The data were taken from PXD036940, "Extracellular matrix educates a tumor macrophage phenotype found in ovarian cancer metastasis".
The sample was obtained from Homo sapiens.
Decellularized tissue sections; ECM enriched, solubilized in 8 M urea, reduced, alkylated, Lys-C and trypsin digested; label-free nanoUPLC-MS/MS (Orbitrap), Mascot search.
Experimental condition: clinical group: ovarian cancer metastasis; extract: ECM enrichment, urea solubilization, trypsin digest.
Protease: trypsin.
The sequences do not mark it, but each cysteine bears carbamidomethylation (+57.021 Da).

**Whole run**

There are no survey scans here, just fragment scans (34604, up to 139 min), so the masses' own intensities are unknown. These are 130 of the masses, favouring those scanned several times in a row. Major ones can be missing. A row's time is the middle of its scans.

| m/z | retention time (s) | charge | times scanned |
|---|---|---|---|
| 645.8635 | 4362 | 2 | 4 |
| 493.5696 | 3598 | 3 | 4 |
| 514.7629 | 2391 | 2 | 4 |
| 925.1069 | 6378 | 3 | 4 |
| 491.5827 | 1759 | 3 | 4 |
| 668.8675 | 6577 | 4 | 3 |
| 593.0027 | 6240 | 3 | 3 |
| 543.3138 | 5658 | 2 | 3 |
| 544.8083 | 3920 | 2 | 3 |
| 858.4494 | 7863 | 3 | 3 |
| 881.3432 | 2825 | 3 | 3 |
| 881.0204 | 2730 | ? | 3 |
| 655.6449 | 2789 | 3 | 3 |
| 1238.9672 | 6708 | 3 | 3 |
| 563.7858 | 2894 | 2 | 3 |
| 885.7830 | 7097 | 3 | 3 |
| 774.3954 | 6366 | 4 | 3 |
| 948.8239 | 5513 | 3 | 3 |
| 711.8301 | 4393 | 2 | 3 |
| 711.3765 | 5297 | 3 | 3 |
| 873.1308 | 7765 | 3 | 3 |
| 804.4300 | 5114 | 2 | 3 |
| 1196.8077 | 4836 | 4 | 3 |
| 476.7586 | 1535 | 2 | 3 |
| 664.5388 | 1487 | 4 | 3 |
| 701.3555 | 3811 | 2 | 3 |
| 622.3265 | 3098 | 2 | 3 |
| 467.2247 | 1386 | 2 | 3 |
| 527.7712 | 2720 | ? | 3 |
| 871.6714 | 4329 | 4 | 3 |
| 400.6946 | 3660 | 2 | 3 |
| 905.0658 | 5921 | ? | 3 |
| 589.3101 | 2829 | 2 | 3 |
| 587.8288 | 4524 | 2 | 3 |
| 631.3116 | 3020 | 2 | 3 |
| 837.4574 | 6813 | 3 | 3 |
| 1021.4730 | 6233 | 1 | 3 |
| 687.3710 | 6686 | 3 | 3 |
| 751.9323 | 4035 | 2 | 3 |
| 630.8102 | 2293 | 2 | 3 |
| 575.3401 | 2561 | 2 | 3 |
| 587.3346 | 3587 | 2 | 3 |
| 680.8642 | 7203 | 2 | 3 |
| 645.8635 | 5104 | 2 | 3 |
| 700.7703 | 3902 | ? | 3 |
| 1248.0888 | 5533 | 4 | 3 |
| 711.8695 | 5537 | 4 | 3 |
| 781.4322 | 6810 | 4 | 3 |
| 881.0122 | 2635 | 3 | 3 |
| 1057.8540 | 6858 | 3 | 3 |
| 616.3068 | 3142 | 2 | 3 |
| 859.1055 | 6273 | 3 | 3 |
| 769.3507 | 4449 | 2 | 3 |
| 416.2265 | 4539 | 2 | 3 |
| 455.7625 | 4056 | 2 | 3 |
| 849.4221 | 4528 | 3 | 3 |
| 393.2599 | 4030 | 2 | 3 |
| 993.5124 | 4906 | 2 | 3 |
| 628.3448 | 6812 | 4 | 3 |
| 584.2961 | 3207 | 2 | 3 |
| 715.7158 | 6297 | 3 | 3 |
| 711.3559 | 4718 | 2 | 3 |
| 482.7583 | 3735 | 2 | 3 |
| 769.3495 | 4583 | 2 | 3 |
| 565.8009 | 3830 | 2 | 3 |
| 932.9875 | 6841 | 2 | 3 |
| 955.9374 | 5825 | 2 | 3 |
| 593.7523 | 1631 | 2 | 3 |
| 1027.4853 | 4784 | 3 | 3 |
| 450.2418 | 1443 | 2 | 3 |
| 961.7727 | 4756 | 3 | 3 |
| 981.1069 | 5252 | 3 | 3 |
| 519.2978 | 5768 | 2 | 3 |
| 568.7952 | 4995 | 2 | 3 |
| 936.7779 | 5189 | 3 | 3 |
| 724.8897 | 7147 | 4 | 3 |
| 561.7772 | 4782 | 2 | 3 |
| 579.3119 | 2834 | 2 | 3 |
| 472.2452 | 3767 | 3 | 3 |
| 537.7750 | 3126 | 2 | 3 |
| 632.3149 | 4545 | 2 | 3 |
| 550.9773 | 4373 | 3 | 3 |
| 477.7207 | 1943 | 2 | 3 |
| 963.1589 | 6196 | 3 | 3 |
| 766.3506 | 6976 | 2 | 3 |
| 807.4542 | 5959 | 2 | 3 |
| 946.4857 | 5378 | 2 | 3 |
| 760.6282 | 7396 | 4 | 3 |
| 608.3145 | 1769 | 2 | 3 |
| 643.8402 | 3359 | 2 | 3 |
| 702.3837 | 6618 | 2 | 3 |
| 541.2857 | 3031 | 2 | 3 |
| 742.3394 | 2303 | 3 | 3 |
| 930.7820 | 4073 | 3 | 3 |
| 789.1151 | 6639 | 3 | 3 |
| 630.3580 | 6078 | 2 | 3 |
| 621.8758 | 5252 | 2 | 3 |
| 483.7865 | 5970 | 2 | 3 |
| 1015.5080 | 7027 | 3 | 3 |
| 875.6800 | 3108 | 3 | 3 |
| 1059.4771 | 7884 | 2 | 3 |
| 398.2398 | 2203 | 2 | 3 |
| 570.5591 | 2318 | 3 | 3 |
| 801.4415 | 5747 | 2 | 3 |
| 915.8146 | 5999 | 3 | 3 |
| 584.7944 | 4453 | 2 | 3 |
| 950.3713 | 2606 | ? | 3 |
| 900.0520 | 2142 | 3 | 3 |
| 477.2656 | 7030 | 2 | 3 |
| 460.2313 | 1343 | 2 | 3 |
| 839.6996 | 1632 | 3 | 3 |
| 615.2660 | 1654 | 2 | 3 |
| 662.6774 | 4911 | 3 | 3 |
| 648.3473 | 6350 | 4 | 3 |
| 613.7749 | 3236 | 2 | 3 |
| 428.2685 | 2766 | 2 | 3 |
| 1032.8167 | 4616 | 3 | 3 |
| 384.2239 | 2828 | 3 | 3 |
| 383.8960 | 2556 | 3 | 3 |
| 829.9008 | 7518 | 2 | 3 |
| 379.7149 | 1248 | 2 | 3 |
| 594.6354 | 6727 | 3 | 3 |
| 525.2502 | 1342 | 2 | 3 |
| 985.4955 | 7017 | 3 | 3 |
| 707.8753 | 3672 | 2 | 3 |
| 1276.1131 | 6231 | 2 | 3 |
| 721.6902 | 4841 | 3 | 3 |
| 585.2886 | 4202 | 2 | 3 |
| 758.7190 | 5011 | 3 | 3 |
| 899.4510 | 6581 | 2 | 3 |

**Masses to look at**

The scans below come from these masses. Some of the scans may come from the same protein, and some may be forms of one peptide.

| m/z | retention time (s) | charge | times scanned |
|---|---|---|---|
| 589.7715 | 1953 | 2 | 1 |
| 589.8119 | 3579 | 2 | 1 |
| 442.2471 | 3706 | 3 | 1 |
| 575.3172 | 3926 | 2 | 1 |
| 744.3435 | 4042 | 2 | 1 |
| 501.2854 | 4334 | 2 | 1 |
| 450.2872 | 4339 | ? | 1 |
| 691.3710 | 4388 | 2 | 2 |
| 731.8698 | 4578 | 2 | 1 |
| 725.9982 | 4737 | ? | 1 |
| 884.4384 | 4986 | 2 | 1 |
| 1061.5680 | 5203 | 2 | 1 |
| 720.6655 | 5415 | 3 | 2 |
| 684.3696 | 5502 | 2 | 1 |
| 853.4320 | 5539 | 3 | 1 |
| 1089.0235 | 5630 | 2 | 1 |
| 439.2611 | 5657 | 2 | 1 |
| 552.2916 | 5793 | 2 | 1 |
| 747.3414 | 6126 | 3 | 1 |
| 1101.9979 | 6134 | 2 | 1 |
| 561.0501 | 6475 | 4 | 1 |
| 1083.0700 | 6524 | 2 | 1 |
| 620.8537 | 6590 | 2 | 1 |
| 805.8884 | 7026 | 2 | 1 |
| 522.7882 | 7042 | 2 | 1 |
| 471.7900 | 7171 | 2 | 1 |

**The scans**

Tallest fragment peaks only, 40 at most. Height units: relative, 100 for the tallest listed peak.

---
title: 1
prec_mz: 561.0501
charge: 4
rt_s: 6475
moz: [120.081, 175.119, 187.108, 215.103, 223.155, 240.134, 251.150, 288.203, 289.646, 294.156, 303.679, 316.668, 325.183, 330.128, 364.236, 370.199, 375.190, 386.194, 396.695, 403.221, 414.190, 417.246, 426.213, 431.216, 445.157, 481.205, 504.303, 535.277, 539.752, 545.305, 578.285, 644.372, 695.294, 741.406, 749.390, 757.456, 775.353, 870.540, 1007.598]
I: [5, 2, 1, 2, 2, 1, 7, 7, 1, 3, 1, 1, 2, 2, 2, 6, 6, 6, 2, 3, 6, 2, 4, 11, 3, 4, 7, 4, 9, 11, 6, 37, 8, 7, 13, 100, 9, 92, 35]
What each peak is: y_1 +R at 175.119; y_2 +L at 288.203; y_3 +E at 417.246; y_4 +Q at 545.305; y_5 +V at 644.372; y_6 +I at 757.456; y_7 +I at 870.540; y_8 +H at 1007.598; y_8²⁺ at 504.303; b_2 +(+43.01)-HL at 294.156; b_3 +H at 431.216; b_4 +F at 578.285; b_4²⁺ at 289.646; b_6²⁺ +VD at 396.695; a_3 at 403.221; internal-VD-CO at 187.108; internal-VD at 215.103; internal-LH-CO at 223.155; internal-LH at 251.150; internal-DVD at 330.128; internal-LHI at 364.236; internal-DVDD at 445.157; internal-DDLH at 481.205; immonium F at 120.081
Proposed peptides:
* (+43.01)-HLHFVDVDDLHIIVQELR, probability 80%
Protein: von Willebrand factor A domain-containing protein 1 (VWA1, Q6PCB0), if the peptide is right

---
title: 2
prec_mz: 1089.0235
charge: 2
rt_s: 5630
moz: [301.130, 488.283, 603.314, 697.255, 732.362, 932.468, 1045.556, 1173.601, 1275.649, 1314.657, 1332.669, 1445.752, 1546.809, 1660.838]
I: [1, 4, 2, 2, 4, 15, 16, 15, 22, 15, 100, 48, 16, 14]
What each peak is: y_4 at 488.283; y_5 +D at 603.314; y_6 +E at 732.362; y_8 +TV at 932.468; y_9 +I at 1045.556; y_11 +TE at 1275.649; y_12 +G at 1332.669; y_13 +L at 1445.752; y_14 +T at 1546.809; y_15 +N at 1660.838; b_2 +WN at 301.130; y_12-H2O at 1314.657
Proposed peptides:
* WNTDNTLGTEITVEDQ(+0.98)LAR, probability 95%
Protein: Non-selective voltage-gated ion channel VDAC1 (VDAC1, P21796)

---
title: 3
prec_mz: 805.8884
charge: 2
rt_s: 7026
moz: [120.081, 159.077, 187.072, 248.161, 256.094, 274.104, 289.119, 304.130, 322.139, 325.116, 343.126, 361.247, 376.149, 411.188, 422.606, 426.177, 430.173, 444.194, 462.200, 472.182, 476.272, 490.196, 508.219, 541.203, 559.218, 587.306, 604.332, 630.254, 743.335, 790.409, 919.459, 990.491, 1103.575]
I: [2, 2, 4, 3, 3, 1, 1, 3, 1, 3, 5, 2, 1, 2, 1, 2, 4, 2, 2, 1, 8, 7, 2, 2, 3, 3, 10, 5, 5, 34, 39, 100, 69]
What each peak is: y_2 +TK at 248.161; y_3 +I at 361.247; y_4 +N(+0.98) at 476.272; y_5 +Q at 604.332; y_6 +W at 790.409; y_7 +E at 919.459; y_8 +A at 990.491; y_9 +L at 1103.575; b_2 +DA at 187.072; b_3 +S at 274.104; y_5-NH3 at 587.306; b_3-H2O at 256.094; b_4-H2O at 343.126; b_5-H2O at 490.196; a_2 at 159.077; internal-SSF-H2O at 304.130; internal-SSF at 322.139; internal-WQN(+0.98) at 430.173; internal-EWQN(+0.98) at 559.218; immonium F at 120.081
Proposed peptides:
* DASSFLAEWQN(+0.98)ITK, probability 98%
Protein: Amino acid transporter heavy chain SLC3A2 (SLC3A2, P08195)

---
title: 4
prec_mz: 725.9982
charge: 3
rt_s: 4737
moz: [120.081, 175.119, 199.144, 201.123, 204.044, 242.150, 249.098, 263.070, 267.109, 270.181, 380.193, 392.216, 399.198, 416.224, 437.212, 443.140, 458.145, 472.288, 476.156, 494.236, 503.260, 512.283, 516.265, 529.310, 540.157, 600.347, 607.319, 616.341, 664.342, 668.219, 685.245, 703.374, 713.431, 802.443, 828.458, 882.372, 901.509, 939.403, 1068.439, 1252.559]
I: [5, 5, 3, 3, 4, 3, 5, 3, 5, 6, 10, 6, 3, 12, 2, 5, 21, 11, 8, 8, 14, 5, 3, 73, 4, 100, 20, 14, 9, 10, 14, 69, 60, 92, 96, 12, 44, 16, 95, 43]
What each peak is: y_1 +R at 175.119; y_4 +PSI at 472.288; y_5 +G at 529.310; y_6 +A at 600.347; y_7 +I at 713.431; y_8 +D at 828.458; b_2 +EH at 267.109; b_3 +I at 380.193; b_4 +N at 494.236; b_5 +L at 607.319; b_6 +G at 664.342; b_8 +CD at 939.403; y_5-NH3 at 512.283; b_2-H2O at 249.098; internal-SI at 201.123; internal-IAG at 242.150; internal-DM(+15.99) at 263.070; immonium F at 120.081
Proposed peptides:
* EHINLGCDM(+15.99)DFDIAGPSIR, probability 99%
Protein: Non-selective voltage-gated ion channel VDAC1 (VDAC1, P21796)

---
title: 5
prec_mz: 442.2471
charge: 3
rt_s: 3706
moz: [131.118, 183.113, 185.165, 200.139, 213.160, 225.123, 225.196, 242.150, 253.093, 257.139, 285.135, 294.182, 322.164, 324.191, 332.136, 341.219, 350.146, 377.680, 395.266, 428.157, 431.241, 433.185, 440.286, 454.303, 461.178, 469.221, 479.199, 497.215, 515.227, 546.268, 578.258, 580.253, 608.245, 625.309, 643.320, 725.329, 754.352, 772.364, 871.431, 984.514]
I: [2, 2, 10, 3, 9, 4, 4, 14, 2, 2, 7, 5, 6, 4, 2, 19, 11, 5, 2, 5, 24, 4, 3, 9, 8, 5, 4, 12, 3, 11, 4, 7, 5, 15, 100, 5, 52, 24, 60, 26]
What each peak is: y_2 +FK at 294.182; y_3 +H at 431.241; y_4 +D at 546.268; y_5 +P at 643.320; y_5²⁺ at 322.164; y_6 +E at 772.364; y_7 +V at 871.431; y_8 +L at 984.514; b_2 +IQ at 242.150; b_3 +V at 341.219; b_4 +L at 454.303; y_5-H2O at 625.309; y_6-H2O at 754.352; y_6-H2O²⁺ at 377.680; b_2-NH3 at 225.123; b_3-NH3 at 324.191; internal-VL-CO at 185.165; internal-VL at 213.160; internal-DH at 253.093; internal-HF-CO at 257.139; internal-HF at 285.135; internal-PDH at 350.146; internal-QVLV at 440.286; internal-PDHF at 497.215
Proposed peptides:
* IQVLVEPDHFK, probability 99%
Protein: Galectin-3 (LGALS3, P17931)

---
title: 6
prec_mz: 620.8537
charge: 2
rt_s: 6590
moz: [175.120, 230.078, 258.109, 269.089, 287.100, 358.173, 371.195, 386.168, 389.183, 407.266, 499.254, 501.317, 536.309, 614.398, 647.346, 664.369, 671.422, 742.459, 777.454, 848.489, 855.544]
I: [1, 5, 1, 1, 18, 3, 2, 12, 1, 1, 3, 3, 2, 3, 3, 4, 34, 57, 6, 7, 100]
What each peak is: y_1 +R at 175.120; y_4 +NVL at 501.317; y_5 +L at 614.398; y_6 +G at 671.422; y_7 +A at 742.459; y_8 +I at 855.544; b_2 +(+43.01)-DA at 230.078; b_3 +G at 287.100; b_4 +V at 386.168; b_5 +I at 499.254; b_3-H2O at 269.089; a_4 at 358.173
Proposed peptides:
* (+43.01)-DAGVIAGLNVLR, probability 85%
Protein: Heat shock 70 kDa protein 1A (HSPA1A, P0DMV8) (or a close relative)

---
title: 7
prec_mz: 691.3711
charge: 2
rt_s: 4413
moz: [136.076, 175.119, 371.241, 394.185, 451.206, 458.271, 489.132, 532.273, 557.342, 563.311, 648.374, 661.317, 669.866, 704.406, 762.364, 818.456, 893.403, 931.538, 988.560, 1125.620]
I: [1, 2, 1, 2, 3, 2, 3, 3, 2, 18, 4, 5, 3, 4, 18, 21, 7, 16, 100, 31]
What each peak is: y_1 +R at 175.119; y_3 +PV at 371.241; y_4 +S at 458.271; y_5 +V at 557.342; y_6 +F at 704.406; y_7 +N at 818.456; y_8 +I at 931.538; y_9 +G at 988.560; y_10 +H at 1125.620; y_10²⁺ at 563.311; b_3 +(+43.01)-NVH at 394.185; b_4 +G at 451.206
Proposed peptides:
* (+43.01)-NVHGINFVSPVR, probability 85%
Protein: Dipeptidyl peptidase 1 (CTSC, P53634)

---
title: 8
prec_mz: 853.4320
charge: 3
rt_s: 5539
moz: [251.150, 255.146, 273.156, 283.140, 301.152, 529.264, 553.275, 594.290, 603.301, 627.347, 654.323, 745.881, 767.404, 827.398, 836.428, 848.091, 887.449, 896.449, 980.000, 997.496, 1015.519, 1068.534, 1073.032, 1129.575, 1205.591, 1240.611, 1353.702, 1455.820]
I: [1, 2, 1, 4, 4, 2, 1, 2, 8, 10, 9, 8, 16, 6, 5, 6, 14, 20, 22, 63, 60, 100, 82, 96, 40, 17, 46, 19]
What each peak is: y_5 at 553.275; y_6 +T at 654.323; y_7 +I at 767.404; y_8 +E at 896.449; y_9 +T at 997.496; y_10 +A at 1068.534; y_11 +H at 1205.591; y_11²⁺ at 603.301; y_15²⁺ at 836.428; y_17²⁺ +MR at 980.000; y_18²⁺ +A at 1015.519; y_19²⁺ +D at 1073.032; y_20²⁺ +L at 1129.575; b_3 +(+43.01)-GSI at 301.152; b_5 +LD at 529.264; b_8 +AMR at 887.449; b_11 +PQQ at 1240.611; b_12 +L at 1353.702; b_13²⁺ +H at 745.881; y_11-H2O²⁺ at 594.290; b_3-H2O at 283.140; a_3 at 273.156; internal-LH at 251.150
Proposed peptides:
* (+43.01)-GSILDAMRPQQLHATEITSSGFR, probability 55%
Protein: von Willebrand factor A domain-containing protein 1 (VWA1, Q6PCB0), if the peptide is right

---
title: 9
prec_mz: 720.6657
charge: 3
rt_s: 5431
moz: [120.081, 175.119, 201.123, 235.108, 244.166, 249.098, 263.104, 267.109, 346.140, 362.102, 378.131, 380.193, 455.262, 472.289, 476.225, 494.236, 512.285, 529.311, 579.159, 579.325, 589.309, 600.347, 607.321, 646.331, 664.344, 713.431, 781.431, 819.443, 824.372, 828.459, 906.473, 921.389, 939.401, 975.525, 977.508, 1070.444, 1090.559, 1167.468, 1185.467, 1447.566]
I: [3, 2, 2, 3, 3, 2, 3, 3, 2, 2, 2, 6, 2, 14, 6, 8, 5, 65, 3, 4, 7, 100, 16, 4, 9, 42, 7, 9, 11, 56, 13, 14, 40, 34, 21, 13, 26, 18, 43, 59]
Compared with scan 4, the neutral mass is about 16.00 Da lighter. Recurring here: scan 4's b_6, b_8, y_1, y_4, y_5, y_6, y_7 and y_8.
What each peak is: y_1 +R at 175.119; y_4 +PSI at 472.289; y_5 +G at 529.311; y_6 +A at 600.347; y_7 +I at 713.431; y_8 +D at 828.459; y_9 +F at 975.525; y_10 +D at 1090.559; b_2 +EH at 267.109; b_3 +I at 380.193; b_4 +N at 494.236; b_5 +L at 607.321; b_6 +G at 664.344; b_7 +C at 824.372; b_8 +D at 939.401; b_9 +M at 1070.444; b_10 +D at 1185.467; b_12 +FD at 1447.566; y_4-NH3 at 455.262; y_5-NH3 at 512.285; b_2-H2O at 249.098; b_4-H2O at 476.225; b_5-H2O at 589.309; b_6-H2O at 646.331; b_8-H2O at 921.389; b_10-H2O at 1167.468; a_5 at 579.325; internal-SI at 201.123; internal-DF-CO at 235.108; internal-DF at 263.104; internal-DMD at 362.102; internal-DFD at 378.131; immonium F at 120.081
Proposed peptides:
* EHINLGCDMDFDIAGPSIR, probability 99%
Protein: Non-selective voltage-gated ion channel VDAC1 (VDAC1, P21796)

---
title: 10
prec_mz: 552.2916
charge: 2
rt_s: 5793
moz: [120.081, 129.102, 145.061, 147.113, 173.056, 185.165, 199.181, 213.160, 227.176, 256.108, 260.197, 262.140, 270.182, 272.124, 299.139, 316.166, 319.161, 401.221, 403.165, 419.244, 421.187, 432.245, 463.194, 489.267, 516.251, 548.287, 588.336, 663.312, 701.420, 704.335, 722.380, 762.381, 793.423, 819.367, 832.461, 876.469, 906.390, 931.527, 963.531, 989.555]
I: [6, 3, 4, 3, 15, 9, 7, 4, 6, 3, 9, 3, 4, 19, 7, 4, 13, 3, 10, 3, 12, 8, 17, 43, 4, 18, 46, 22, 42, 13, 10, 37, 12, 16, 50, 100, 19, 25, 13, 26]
What each peak is: y_1 +K at 147.113; y_2 +D at 262.140; y_3 +G at 319.161; y_4 +I at 432.245; y_5 +G at 489.267; y_6 +V at 588.336; y_7 +L at 701.420; y_8 +M at 832.461; y_9 +V at 931.527; b_1 +(+43.01)-E at 173.056; b_2 +V at 272.124; b_3 +M at 403.165; b_4 +L at 516.251; y_1-H2O at 129.102; a_1 at 145.061; internal-LV-CO at 185.165; internal-LV at 213.160; internal-LVG at 270.182; internal-MLVG at 401.221
Proposed peptides:
* (+43.01)-EVMLVGIGDK, probability 90%
Protein: ATP synthase F(1) complex subunit gamma, mitochondrial (ATP5F1C, P36542)

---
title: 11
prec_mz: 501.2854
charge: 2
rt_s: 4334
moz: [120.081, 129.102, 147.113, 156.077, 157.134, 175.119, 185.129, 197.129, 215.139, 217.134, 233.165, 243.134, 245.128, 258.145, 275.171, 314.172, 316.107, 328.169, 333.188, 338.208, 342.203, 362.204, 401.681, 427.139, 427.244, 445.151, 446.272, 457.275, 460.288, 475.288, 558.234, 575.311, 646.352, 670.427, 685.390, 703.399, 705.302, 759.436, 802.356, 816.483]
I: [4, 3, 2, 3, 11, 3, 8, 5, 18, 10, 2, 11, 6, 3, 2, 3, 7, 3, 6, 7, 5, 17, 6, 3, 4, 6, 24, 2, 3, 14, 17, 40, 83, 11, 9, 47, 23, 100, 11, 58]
What each peak is: y_1 +R at 175.119; y_3 +TG at 333.188; y_4 +L at 446.272; y_5 +E at 575.311; y_6 +A at 646.352; y_7 +L at 759.436; b_2 +EI at 243.134; b_3-H2O at 338.208; a_2 at 215.139; internal-LA-CO at 157.134; internal-LA at 185.129; internal-LAE at 314.172
Proposed peptides:
* EILAELTGR, probability 99%
Protein: Pyruvate dehydrogenase E1 component subunit alpha, somatic form, mitochondrial (PDHA1, P08559)

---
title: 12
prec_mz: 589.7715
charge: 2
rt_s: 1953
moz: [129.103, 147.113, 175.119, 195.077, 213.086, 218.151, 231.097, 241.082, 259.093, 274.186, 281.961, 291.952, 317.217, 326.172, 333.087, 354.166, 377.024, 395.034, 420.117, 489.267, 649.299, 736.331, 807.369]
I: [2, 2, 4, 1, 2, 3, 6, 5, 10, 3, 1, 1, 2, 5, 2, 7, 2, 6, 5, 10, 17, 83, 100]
What each peak is: y_1 +K at 147.113; y_2 +A at 218.151; y_3 +V at 317.217; y_5 +GD at 489.267; y_6 +C at 649.299; y_7 +S at 736.331; y_8 +A at 807.369; b_2 +EE at 259.093; y_1-H2O at 129.103; b_2-H2O at 241.082; b_3-H2O at 354.166; a_2 at 231.097; internal-CGD at 333.087; internal-SCGD at 420.117
Proposed peptides:
* EEIASCGDVAK, probability 99%
Protein: Carboxypeptidase Q (CPQ, Q9Y646)

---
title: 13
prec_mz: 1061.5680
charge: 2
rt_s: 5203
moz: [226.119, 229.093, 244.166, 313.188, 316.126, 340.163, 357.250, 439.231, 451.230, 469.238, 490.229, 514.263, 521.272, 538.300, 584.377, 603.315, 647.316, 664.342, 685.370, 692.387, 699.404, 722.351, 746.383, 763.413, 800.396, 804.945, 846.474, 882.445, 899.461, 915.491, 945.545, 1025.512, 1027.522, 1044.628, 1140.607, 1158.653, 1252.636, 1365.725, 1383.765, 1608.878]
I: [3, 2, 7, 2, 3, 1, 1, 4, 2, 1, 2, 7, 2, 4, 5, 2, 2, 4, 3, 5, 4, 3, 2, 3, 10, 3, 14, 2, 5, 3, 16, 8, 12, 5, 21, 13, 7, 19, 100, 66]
What each peak is: y_2 +PK at 244.166; y_3 +I at 357.250; y_5 +VQ at 584.377; y_6 +D at 699.404; y_7 +F at 846.474; y_8 +V at 945.545; y_10 +NV at 1158.653; y_12 +PQ at 1383.765; y_12²⁺ at 692.387; y_14 +PQ at 1608.878; y_14²⁺ at 804.945; b_3 +VVN at 313.188; b_5 +NS at 514.263; b_7-NH3 at 722.351; internal-PQ at 226.119; internal-NN at 229.093; internal-NNS at 316.126; internal-PQN at 340.163; internal-PQNV at 439.231; internal-PQPQ at 451.230; internal-FDVQ at 490.229; internal-PQNVV at 538.300; internal-PQPQNV at 664.342; internal-PQNVVF at 685.370
Proposed peptides:
* VVNNSPQPQNVVFDVQIPK, probability 99%
Protein: Inter-alpha-trypsin inhibitor heavy chain H2 (ITIH2, P19823)

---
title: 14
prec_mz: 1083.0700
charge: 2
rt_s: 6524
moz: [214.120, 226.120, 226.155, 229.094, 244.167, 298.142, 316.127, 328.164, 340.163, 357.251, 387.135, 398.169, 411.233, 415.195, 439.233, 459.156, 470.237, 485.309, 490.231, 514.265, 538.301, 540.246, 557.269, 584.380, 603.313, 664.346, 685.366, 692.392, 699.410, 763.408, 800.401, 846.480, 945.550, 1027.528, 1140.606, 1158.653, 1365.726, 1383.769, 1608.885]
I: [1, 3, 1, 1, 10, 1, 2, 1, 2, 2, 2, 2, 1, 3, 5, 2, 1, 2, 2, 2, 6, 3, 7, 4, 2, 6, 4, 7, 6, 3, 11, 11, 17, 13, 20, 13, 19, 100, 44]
Relative to scan 13, this peptide measures about 43.00 Da heavier. The peaks in common include that scan's y_5, y_6, y_7, y_8, y_10, y_12, y_12²⁺ and y_14. Moved by the same mass: that scan's b_5 to 557.269.
What each peak is: y_2 +PK at 244.167; y_3 +I at 357.251; y_4 +Q at 485.309; y_5 +V at 584.380; y_6 +D at 699.410; y_7 +F at 846.480; y_8 +V at 945.550; y_10 +NV at 1158.653; y_12 +PQ at 1383.769; y_12²⁺ at 692.392; y_14 +PQ at 1608.885; b_4 at 470.237; b_5 +S at 557.269; y_2-H2O at 226.155; b_5-NH3 at 540.246; internal-VN at 214.120; internal-PQ at 226.120; internal-NN at 229.094; internal-NNS at 316.127; internal-VNN at 328.164; internal-PQN at 340.163; internal-VNNS at 415.195; internal-PQNV at 439.233; internal-FDVQ at 490.231; internal-PQNVV at 538.301; internal-PQPQNV at 664.346; internal-PQNVVF at 685.366
Proposed peptides:
* (+43.01)-VVNNSPQPQNVVFDVQIPK, probability 80%
Protein: Inter-alpha-trypsin inhibitor heavy chain H2 (ITIH2, P19823), if the peptide is right

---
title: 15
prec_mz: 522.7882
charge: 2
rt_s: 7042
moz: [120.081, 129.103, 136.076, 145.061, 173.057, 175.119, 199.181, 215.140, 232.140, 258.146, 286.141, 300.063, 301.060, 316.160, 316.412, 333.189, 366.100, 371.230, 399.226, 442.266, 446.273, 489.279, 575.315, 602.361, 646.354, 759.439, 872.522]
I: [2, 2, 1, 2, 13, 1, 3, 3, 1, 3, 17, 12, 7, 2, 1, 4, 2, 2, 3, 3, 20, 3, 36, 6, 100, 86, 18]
Against scan 11, this peptide measures about 43.01 Da heavier. The peaks in common include scan 11's y_1, y_3, y_4, y_5, y_6 and y_7. Moved by the same mass: that scan's b_2 to 286.141.
What each peak is: y_1 +R at 175.119; y_2 +G at 232.140; y_3 +T at 333.189; y_4 +L at 446.273; y_5 +E at 575.315; y_6 +A at 646.354; y_7 +L at 759.439; y_8 +I at 872.522; b_1 +(+43.01)-E at 173.057; b_2 +I at 286.141; b_3 +L at 399.226; y_3-NH3 at 316.160; a_1 at 145.061; a_2 at 258.146; a_3 at 371.230; internal-LT at 215.140
Proposed peptides:
* (+43.01)-EILAELTGR, probability 90%
Protein: Pyruvate dehydrogenase E1 component subunit alpha, somatic form, mitochondrial (PDHA1, P08559)

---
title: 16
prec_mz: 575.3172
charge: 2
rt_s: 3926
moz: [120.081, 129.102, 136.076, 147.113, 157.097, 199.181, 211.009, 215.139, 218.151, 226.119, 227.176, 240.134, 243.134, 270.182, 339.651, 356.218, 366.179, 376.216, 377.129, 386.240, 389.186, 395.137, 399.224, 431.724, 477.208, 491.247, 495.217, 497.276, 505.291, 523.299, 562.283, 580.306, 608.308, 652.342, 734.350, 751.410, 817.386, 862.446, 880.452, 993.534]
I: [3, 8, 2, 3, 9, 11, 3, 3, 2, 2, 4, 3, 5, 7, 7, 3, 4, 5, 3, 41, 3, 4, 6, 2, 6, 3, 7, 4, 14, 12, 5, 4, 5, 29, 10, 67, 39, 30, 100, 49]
What each peak is: y_1 +K at 147.113; y_2 +A at 218.151; y_4 +PA at 386.240; y_5 +H at 523.299; y_6 +E at 652.342; y_7 +V at 751.410; y_8 +E at 880.452; y_9 +L at 993.534; y_9²⁺ at 497.276; b_1 +(+43.01)-L at 157.097; b_2 +L at 270.182; b_3 +E at 399.224; y_8-H2O at 862.446; y_8-H2O²⁺ at 431.724; a_1 at 129.102; internal-LE-CO at 215.139; internal-PAA at 240.134; internal-LE at 243.134; internal-VEH at 366.179; internal-EVEH at 495.217
Proposed peptides:
* (+43.01)-LLEVEHPAAK, probability 85%
Protein: T-complex protein 1 subunit alpha (TCP1, P17987)

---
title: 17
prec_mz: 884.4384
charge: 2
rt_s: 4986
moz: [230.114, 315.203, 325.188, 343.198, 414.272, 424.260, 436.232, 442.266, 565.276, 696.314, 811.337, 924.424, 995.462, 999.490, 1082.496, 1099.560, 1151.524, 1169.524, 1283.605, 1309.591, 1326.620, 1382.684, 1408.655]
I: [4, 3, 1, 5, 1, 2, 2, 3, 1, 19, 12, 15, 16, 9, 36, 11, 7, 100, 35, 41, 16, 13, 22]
What each peak is: y_3 +NFR at 436.232; y_4 +E at 565.276; y_5 +M at 696.314; y_6 +D at 811.337; y_7 +L at 924.424; y_8 +A at 995.462; y_9 +S at 1082.496; y_10 +S at 1169.524; b_3 +TAG at 230.114; b_4 +L at 343.198; b_5 +V at 442.266; y_10-H2O at 1151.524; b_4-H2O at 325.188; b_5-H2O at 424.260; a_4 at 315.203; a_5 at 414.272
Proposed peptides:
* TAGLVRSSALDMENFR picked at isotope +1, probability 90%
Protein: Inter-alpha-trypsin inhibitor heavy chain H2 (ITIH2, P19823)

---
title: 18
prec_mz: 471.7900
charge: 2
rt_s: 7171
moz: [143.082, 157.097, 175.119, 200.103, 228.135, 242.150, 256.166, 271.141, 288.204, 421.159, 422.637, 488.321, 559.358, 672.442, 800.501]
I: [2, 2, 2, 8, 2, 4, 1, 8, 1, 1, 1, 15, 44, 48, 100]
What each peak is: y_1 +R at 175.119; y_2 +I at 288.204; y_4 +SL at 488.321; y_5 +A at 559.358; y_6 +L at 672.442; y_8 +GA at 800.501; b_1 +(+43.01)-V at 143.082; b_2 +G at 200.103; b_3 +A at 271.141; internal-GAL at 242.150; internal-ALA at 256.166
Proposed peptides:
* (+43.01)-VGALASLIR, probability 85%
Protein: Carboxypeptidase Q (CPQ, Q9Y646)

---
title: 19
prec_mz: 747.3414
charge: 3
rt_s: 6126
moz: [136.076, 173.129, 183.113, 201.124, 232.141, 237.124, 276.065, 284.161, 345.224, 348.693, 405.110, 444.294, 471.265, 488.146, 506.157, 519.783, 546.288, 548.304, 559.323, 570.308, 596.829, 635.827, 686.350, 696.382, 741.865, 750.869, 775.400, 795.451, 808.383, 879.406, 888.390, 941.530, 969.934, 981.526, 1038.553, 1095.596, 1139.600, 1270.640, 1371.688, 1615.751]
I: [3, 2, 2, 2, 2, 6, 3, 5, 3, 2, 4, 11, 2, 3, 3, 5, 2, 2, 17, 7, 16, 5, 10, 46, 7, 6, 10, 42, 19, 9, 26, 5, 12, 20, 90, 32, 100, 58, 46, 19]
What each peak is: y_2 +GR at 232.141; y_3 +L at 345.224; y_4 +V at 444.294; y_5 +D at 559.323; y_6 +H at 696.382; y_6²⁺ at 348.693; y_7 +V at 795.451; y_8 +W at 981.526; y_9 +G at 1038.553; y_9²⁺ at 519.783; y_10 +T at 1139.600; y_10²⁺ at 570.308; y_11 +M at 1270.640; y_11²⁺ at 635.827; y_12 +T at 1371.688; y_12²⁺ at 686.350; y_13²⁺ +E at 750.869; y_14 +N(+0.98) at 1615.751; y_14²⁺ at 808.383; y_15²⁺ +C at 888.390; y_16²⁺ +Y at 969.934; b_2 +VT at 201.124; y_13-H2O²⁺ at 741.865; b_2-H2O at 183.113; b_3-H2O at 284.161; a_2 at 173.129; internal-CN(+0.98) at 276.065; internal-CN(+0.98)E at 405.110; internal-CN(+0.98)ET at 506.157; immonium Y at 136.076
Proposed peptides:
* VTTYCN(+0.98)ETMTGWVHDVLGR, probability 99%
Protein: Dipeptidyl peptidase 1 (CTSC, P53634)

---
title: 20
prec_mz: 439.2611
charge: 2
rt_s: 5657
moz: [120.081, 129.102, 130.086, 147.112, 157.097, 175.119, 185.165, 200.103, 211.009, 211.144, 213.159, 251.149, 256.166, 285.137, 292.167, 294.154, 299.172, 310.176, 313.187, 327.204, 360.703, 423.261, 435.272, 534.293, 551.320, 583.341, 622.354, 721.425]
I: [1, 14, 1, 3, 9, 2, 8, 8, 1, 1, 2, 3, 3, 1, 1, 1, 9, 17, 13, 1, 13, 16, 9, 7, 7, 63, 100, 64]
What each peak is: y_1 +K at 147.112; y_2 +Y at 310.176; y_3 +L at 423.261; y_4 +Q at 551.320; y_5 +A at 622.354; y_6 +V at 721.425; b_1 +(+43.01)-L at 157.097; b_2 +V at 256.166; b_3 +A at 327.204; y_1-NH3 at 130.086; y_2-H2O at 292.167; y_4-NH3 at 534.293; a_1 at 129.102; internal-AQ at 200.103; internal-VAQ at 299.172; internal-AQL at 313.187
Proposed peptides:
* (+43.01)-LVAQLYK, probability 90%
Protein: Citrate synthase, mitochondrial (CS, O75390)

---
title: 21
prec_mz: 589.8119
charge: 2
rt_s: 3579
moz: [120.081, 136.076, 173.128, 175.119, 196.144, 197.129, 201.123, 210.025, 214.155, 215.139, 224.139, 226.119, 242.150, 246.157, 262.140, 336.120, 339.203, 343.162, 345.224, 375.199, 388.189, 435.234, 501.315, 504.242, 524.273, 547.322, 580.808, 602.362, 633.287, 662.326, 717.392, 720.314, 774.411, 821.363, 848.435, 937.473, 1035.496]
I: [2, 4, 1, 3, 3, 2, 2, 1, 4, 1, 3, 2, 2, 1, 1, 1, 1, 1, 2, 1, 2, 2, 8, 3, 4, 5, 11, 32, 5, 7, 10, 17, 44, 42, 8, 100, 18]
What each peak is: y_1 +R at 175.119; y_3 +LG at 345.224; y_5 +GV at 501.315; y_6 +T at 602.362; y_7 +D at 717.392; y_8 +G at 774.411; y_9 +Y at 937.473; b_2 +QL at 242.150; b_2-H2O at 224.139; b_3-NH3 at 388.189; a_2 at 214.155; p-H2O²⁺ at 580.808; internal-YGD at 336.120; immonium Y at 136.076
Proposed peptides:
* QLYGDTGVLGR, probability 99%
Protein: Complement component C8 gamma chain (C8G, P07360)

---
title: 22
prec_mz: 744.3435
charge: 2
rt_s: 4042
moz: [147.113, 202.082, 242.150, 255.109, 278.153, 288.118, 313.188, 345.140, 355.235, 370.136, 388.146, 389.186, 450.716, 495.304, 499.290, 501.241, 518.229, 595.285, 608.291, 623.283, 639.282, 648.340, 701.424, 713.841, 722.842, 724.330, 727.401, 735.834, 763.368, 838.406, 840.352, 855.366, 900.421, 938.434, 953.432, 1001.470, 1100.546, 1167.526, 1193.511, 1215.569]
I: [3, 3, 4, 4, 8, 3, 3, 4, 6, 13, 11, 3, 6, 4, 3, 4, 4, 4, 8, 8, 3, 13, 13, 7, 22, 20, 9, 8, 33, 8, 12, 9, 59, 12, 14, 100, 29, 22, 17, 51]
What each peak is: y_1 +K at 147.113; y_2 +M at 278.153; y_5 +LQE at 648.340; y_6 +D at 763.368; y_7 +H at 900.421; y_7²⁺ at 450.716; y_8 +T at 1001.470; y_8²⁺ at 501.241; y_9 +V at 1100.546; y_10 +D at 1215.569; y_10²⁺ at 608.291; b_2 +(+43.01)-GT at 202.082; b_4 +AD at 388.146; b_8 at 840.352; b_9 +L at 953.432; y_3-H2O at 389.186; y_4-NH3 at 518.229; b_3-H2O at 255.109; b_4-H2O at 370.136; b_11-NH3 at 1193.511; p-NH3²⁺ at 735.834; internal-LQ at 242.150; internal-TAD at 288.118
Proposed peptides:
* (+43.01)-GTADVTHDLQEMK, probability 85%
Protein: Solute carrier family 2, facilitated glucose transporter member 1 (SLC2A1, P11166)

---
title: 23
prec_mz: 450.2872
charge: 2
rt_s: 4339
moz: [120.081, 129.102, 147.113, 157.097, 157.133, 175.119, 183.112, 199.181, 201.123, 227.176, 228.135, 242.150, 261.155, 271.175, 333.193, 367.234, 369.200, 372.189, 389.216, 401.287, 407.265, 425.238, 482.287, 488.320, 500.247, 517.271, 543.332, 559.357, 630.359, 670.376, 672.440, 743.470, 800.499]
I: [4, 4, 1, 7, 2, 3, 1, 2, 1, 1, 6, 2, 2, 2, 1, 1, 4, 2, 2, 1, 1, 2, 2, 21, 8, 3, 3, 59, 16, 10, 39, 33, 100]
Against scan 18, the neutral mass is about 43.01 Da lighter. Recurring here: scan 18's y_1, y_4, y_5, y_6 and y_8. Shifted by that mass: that scan's b_2 to 157.097, b_3 to 228.135.
What each peak is: y_1 +R at 175.119; y_3 +LI at 401.287; y_4 +S at 488.320; y_5 +A at 559.357; y_6 +L at 672.440; y_8 +GA at 800.499; b_2 +VG at 157.097; b_3 +A at 228.135; y_2-NH3 at 271.175; a_2 at 129.102; internal-SL-H2O at 183.112; internal-LI-CO at 199.181; internal-SL at 201.123; internal-LI at 227.176; internal-GAL at 242.150
Proposed peptides:
* VGALASLIR, probability 99%
Protein: Carboxypeptidase Q (CPQ, Q9Y646)

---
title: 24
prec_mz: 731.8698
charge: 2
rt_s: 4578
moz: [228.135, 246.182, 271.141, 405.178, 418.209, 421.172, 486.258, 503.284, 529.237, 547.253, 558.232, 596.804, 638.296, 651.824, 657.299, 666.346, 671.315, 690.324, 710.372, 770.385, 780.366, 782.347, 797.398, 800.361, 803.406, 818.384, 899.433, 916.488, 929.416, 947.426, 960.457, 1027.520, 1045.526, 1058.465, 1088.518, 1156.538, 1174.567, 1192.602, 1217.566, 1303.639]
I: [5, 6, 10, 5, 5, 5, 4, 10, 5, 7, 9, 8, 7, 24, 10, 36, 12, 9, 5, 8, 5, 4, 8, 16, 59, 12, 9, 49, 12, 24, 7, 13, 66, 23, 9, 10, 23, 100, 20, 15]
What each peak is: y_2 +VK at 246.182; y_4 +QE at 503.284; y_5 +Y at 666.346; y_6 +H at 803.406; y_7 +L at 916.488; y_8 +E at 1045.526; y_9 +F at 1192.602; y_9²⁺ at 596.804; b_2 +(+43.01)-VQ at 271.141; b_3 +F at 418.209; b_4 +E at 547.253; b_6 +LH at 797.398; b_7 +Y at 960.457; b_8 +Q at 1088.518; b_9 +E at 1217.566; y_4-NH3 at 486.258; y_8-H2O at 1027.520; y_10-NH3 at 1303.639; y_10-H2O²⁺ at 651.824; b_4-H2O at 529.237; b_6-NH3 at 780.366; internal-QFE at 405.178; internal-YQE at 421.172; internal-HYQE at 558.232
Proposed peptides:
* (+43.01)-VQFELHYQEVK, probability 85%
Protein: Inter-alpha-trypsin inhibitor heavy chain H2 (ITIH2, P19823)

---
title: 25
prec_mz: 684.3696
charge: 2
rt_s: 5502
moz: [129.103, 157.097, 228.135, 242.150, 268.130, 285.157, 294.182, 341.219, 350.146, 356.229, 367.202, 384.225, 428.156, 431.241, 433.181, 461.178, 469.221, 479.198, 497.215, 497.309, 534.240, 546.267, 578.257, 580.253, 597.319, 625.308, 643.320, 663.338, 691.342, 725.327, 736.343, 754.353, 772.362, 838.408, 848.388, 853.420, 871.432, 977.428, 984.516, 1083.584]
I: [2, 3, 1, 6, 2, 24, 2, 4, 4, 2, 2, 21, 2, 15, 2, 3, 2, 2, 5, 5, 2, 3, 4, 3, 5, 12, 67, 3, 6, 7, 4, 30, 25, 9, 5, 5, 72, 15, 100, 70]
Compared with scan 5, this peptide measures about 43.01 Da heavier. The peaks in common include scan 5's y_2, y_3, y_4, y_5, y_6, y_7 and y_8. Shifted by that mass: that scan's b_2 to 285.157, b_3 to 384.225, b_4 to 497.309.
What each peak is: y_2 +FK at 294.182; y_3 +H at 431.241; y_4 +D at 546.267; y_5 +P at 643.320; y_6 +E at 772.362; y_7 +V at 871.432; y_8 +L at 984.516; y_9 +V at 1083.584; b_1 +(+43.01)-I at 157.097; b_2 +Q at 285.157; b_3 +V at 384.225; b_4 +L at 497.309; y_5-H2O at 625.308; y_6-H2O at 754.353; y_7-H2O at 853.420; y_10-H2O²⁺ at 597.319; b_2-NH3 at 268.130; b_3-NH3 at 367.202; a_1 at 129.103; a_3 at 356.229; internal-QV at 228.135; internal-QVL at 341.219; internal-PDH at 350.146; internal-PDHF at 497.215
Proposed peptides:
* (+43.01)-IQVLVEPDHFK, probability 90%
Protein: Galectin-3 (LGALS3, P17931)

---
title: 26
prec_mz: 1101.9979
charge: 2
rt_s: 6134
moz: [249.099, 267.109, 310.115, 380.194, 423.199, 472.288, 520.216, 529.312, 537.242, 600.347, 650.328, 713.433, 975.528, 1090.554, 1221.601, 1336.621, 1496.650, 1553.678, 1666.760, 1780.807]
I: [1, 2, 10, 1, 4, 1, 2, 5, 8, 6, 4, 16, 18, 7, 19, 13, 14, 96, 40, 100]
Compared with scan 9, the neutral mass is about 43.01 Da heavier. Recurring here: that scan's y_4, y_5, y_6, y_7, y_9 and y_10. Moved by the same mass: scan 9's b_2 to 310.115, b_3 to 423.199, b_4 to 537.242, b_5 to 650.328.
What each peak is: y_4 at 472.288; y_5 +G at 529.312; y_6 +A at 600.347; y_7 +I at 713.433; y_9 +FD at 975.528; y_10 +D at 1090.554; y_11 +M at 1221.601; y_12 +D at 1336.621; y_13 +C at 1496.650; y_14 +G at 1553.678; y_15 +L at 1666.760; y_16 +N at 1780.807; b_2 +(+43.01)-EH at 310.115; b_3 +I at 423.199; b_4 +N at 537.242; b_5 +L at 650.328; b_4-NH3 at 520.216
Proposed peptides:
* (+43.01)-EHINLGCDMDFDIAGPSIR, probability 85%
Protein: Non-selective voltage-gated ion channel VDAC1 (VDAC1, P21796)

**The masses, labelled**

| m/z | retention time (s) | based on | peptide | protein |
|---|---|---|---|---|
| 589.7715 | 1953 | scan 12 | EEIASCGDVAK | CPQ |
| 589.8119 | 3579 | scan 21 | QLYGDTGVLGR | C8G |
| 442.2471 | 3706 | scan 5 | IQVLVEPDHFK | LGALS3 |
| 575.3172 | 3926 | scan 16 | (+43.01)-LLEVEHPAAK | TCP1 |
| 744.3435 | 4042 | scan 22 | (+43.01)-GTADVTHDLQEMK | SLC2A1 |
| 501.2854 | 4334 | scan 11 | EILAELTGR | PDHA1 |
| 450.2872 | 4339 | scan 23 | VGALASLIR | CPQ |
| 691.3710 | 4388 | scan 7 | (+43.01)-NVHGINFVSPVR | CTSC |
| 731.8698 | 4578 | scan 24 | (+43.01)-VQFELHYQEVK | ITIH2 |
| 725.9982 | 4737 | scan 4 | EHINLGCDM(+15.99)DFDIAGPSIR | VDAC1 |
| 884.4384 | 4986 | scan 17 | TAGLVRSSALDMENFR picked at isotope +1 | ITIH2 |
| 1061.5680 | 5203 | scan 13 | VVNNSPQPQNVVFDVQIPK | ITIH2 |
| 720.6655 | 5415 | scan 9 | EHINLGCDMDFDIAGPSIR | VDAC1 |
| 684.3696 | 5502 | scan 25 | (+43.01)-IQVLVEPDHFK | LGALS3 |
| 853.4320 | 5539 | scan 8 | (+43.01)-GSILDAMRPQQLHATEITSSGFR (uncertain) | VWA1, if the peptide is right |
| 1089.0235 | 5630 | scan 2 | WNTDNTLGTEITVEDQ(+0.98)LAR | VDAC1 |
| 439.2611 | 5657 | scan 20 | (+43.01)-LVAQLYK | CS |
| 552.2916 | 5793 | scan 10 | (+43.01)-EVMLVGIGDK | ATP5F1C |
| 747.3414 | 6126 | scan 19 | VTTYCN(+0.98)ETMTGWVHDVLGR | CTSC |
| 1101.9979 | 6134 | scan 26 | (+43.01)-EHINLGCDMDFDIAGPSIR | VDAC1 |
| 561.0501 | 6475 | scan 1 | (+43.01)-HLHFVDVDDLHIIVQELR (uncertain) | VWA1, if the peptide is right |
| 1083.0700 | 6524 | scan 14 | (+43.01)-VVNNSPQPQNVVFDVQIPK (uncertain) | ITIH2, if the peptide is right |
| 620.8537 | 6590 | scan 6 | (+43.01)-DAGVIAGLNVLR | HSPA1A (or a close relative) |
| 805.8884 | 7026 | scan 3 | DASSFLAEWQN(+0.98)ITK | SLC3A2 |
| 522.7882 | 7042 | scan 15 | (+43.01)-EILAELTGR | PDHA1 |
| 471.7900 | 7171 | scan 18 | (+43.01)-VGALASLIR | CPQ |

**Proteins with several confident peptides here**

- Scans 2, 4, 9 and 26: 2 peptides of Non-selective voltage-gated ion channel VDAC1 (VDAC1, P21796). These scans cover residues 75-93 and 121-139 of its 283 residues.
- Scans 7 and 19: 2 peptides of Dipeptidyl peptidase 1 (CTSC, P53634). These scans cover residues 114-132 and 239-250 of its 463 residues.
- Scans 12, 18 and 23: 2 peptides of Carboxypeptidase Q (CPQ, Q9Y646). These scans cover residues 38-48 and 197-205 of its 472 residues.
- Scans 13, 17 and 24: 3 peptides of Inter-alpha-trypsin inhibitor heavy chain H2 (ITIH2, P19823). These scans cover residues 94-112, 151-166 and 177-187 of its 946 residues. Scan 14 may belong here too.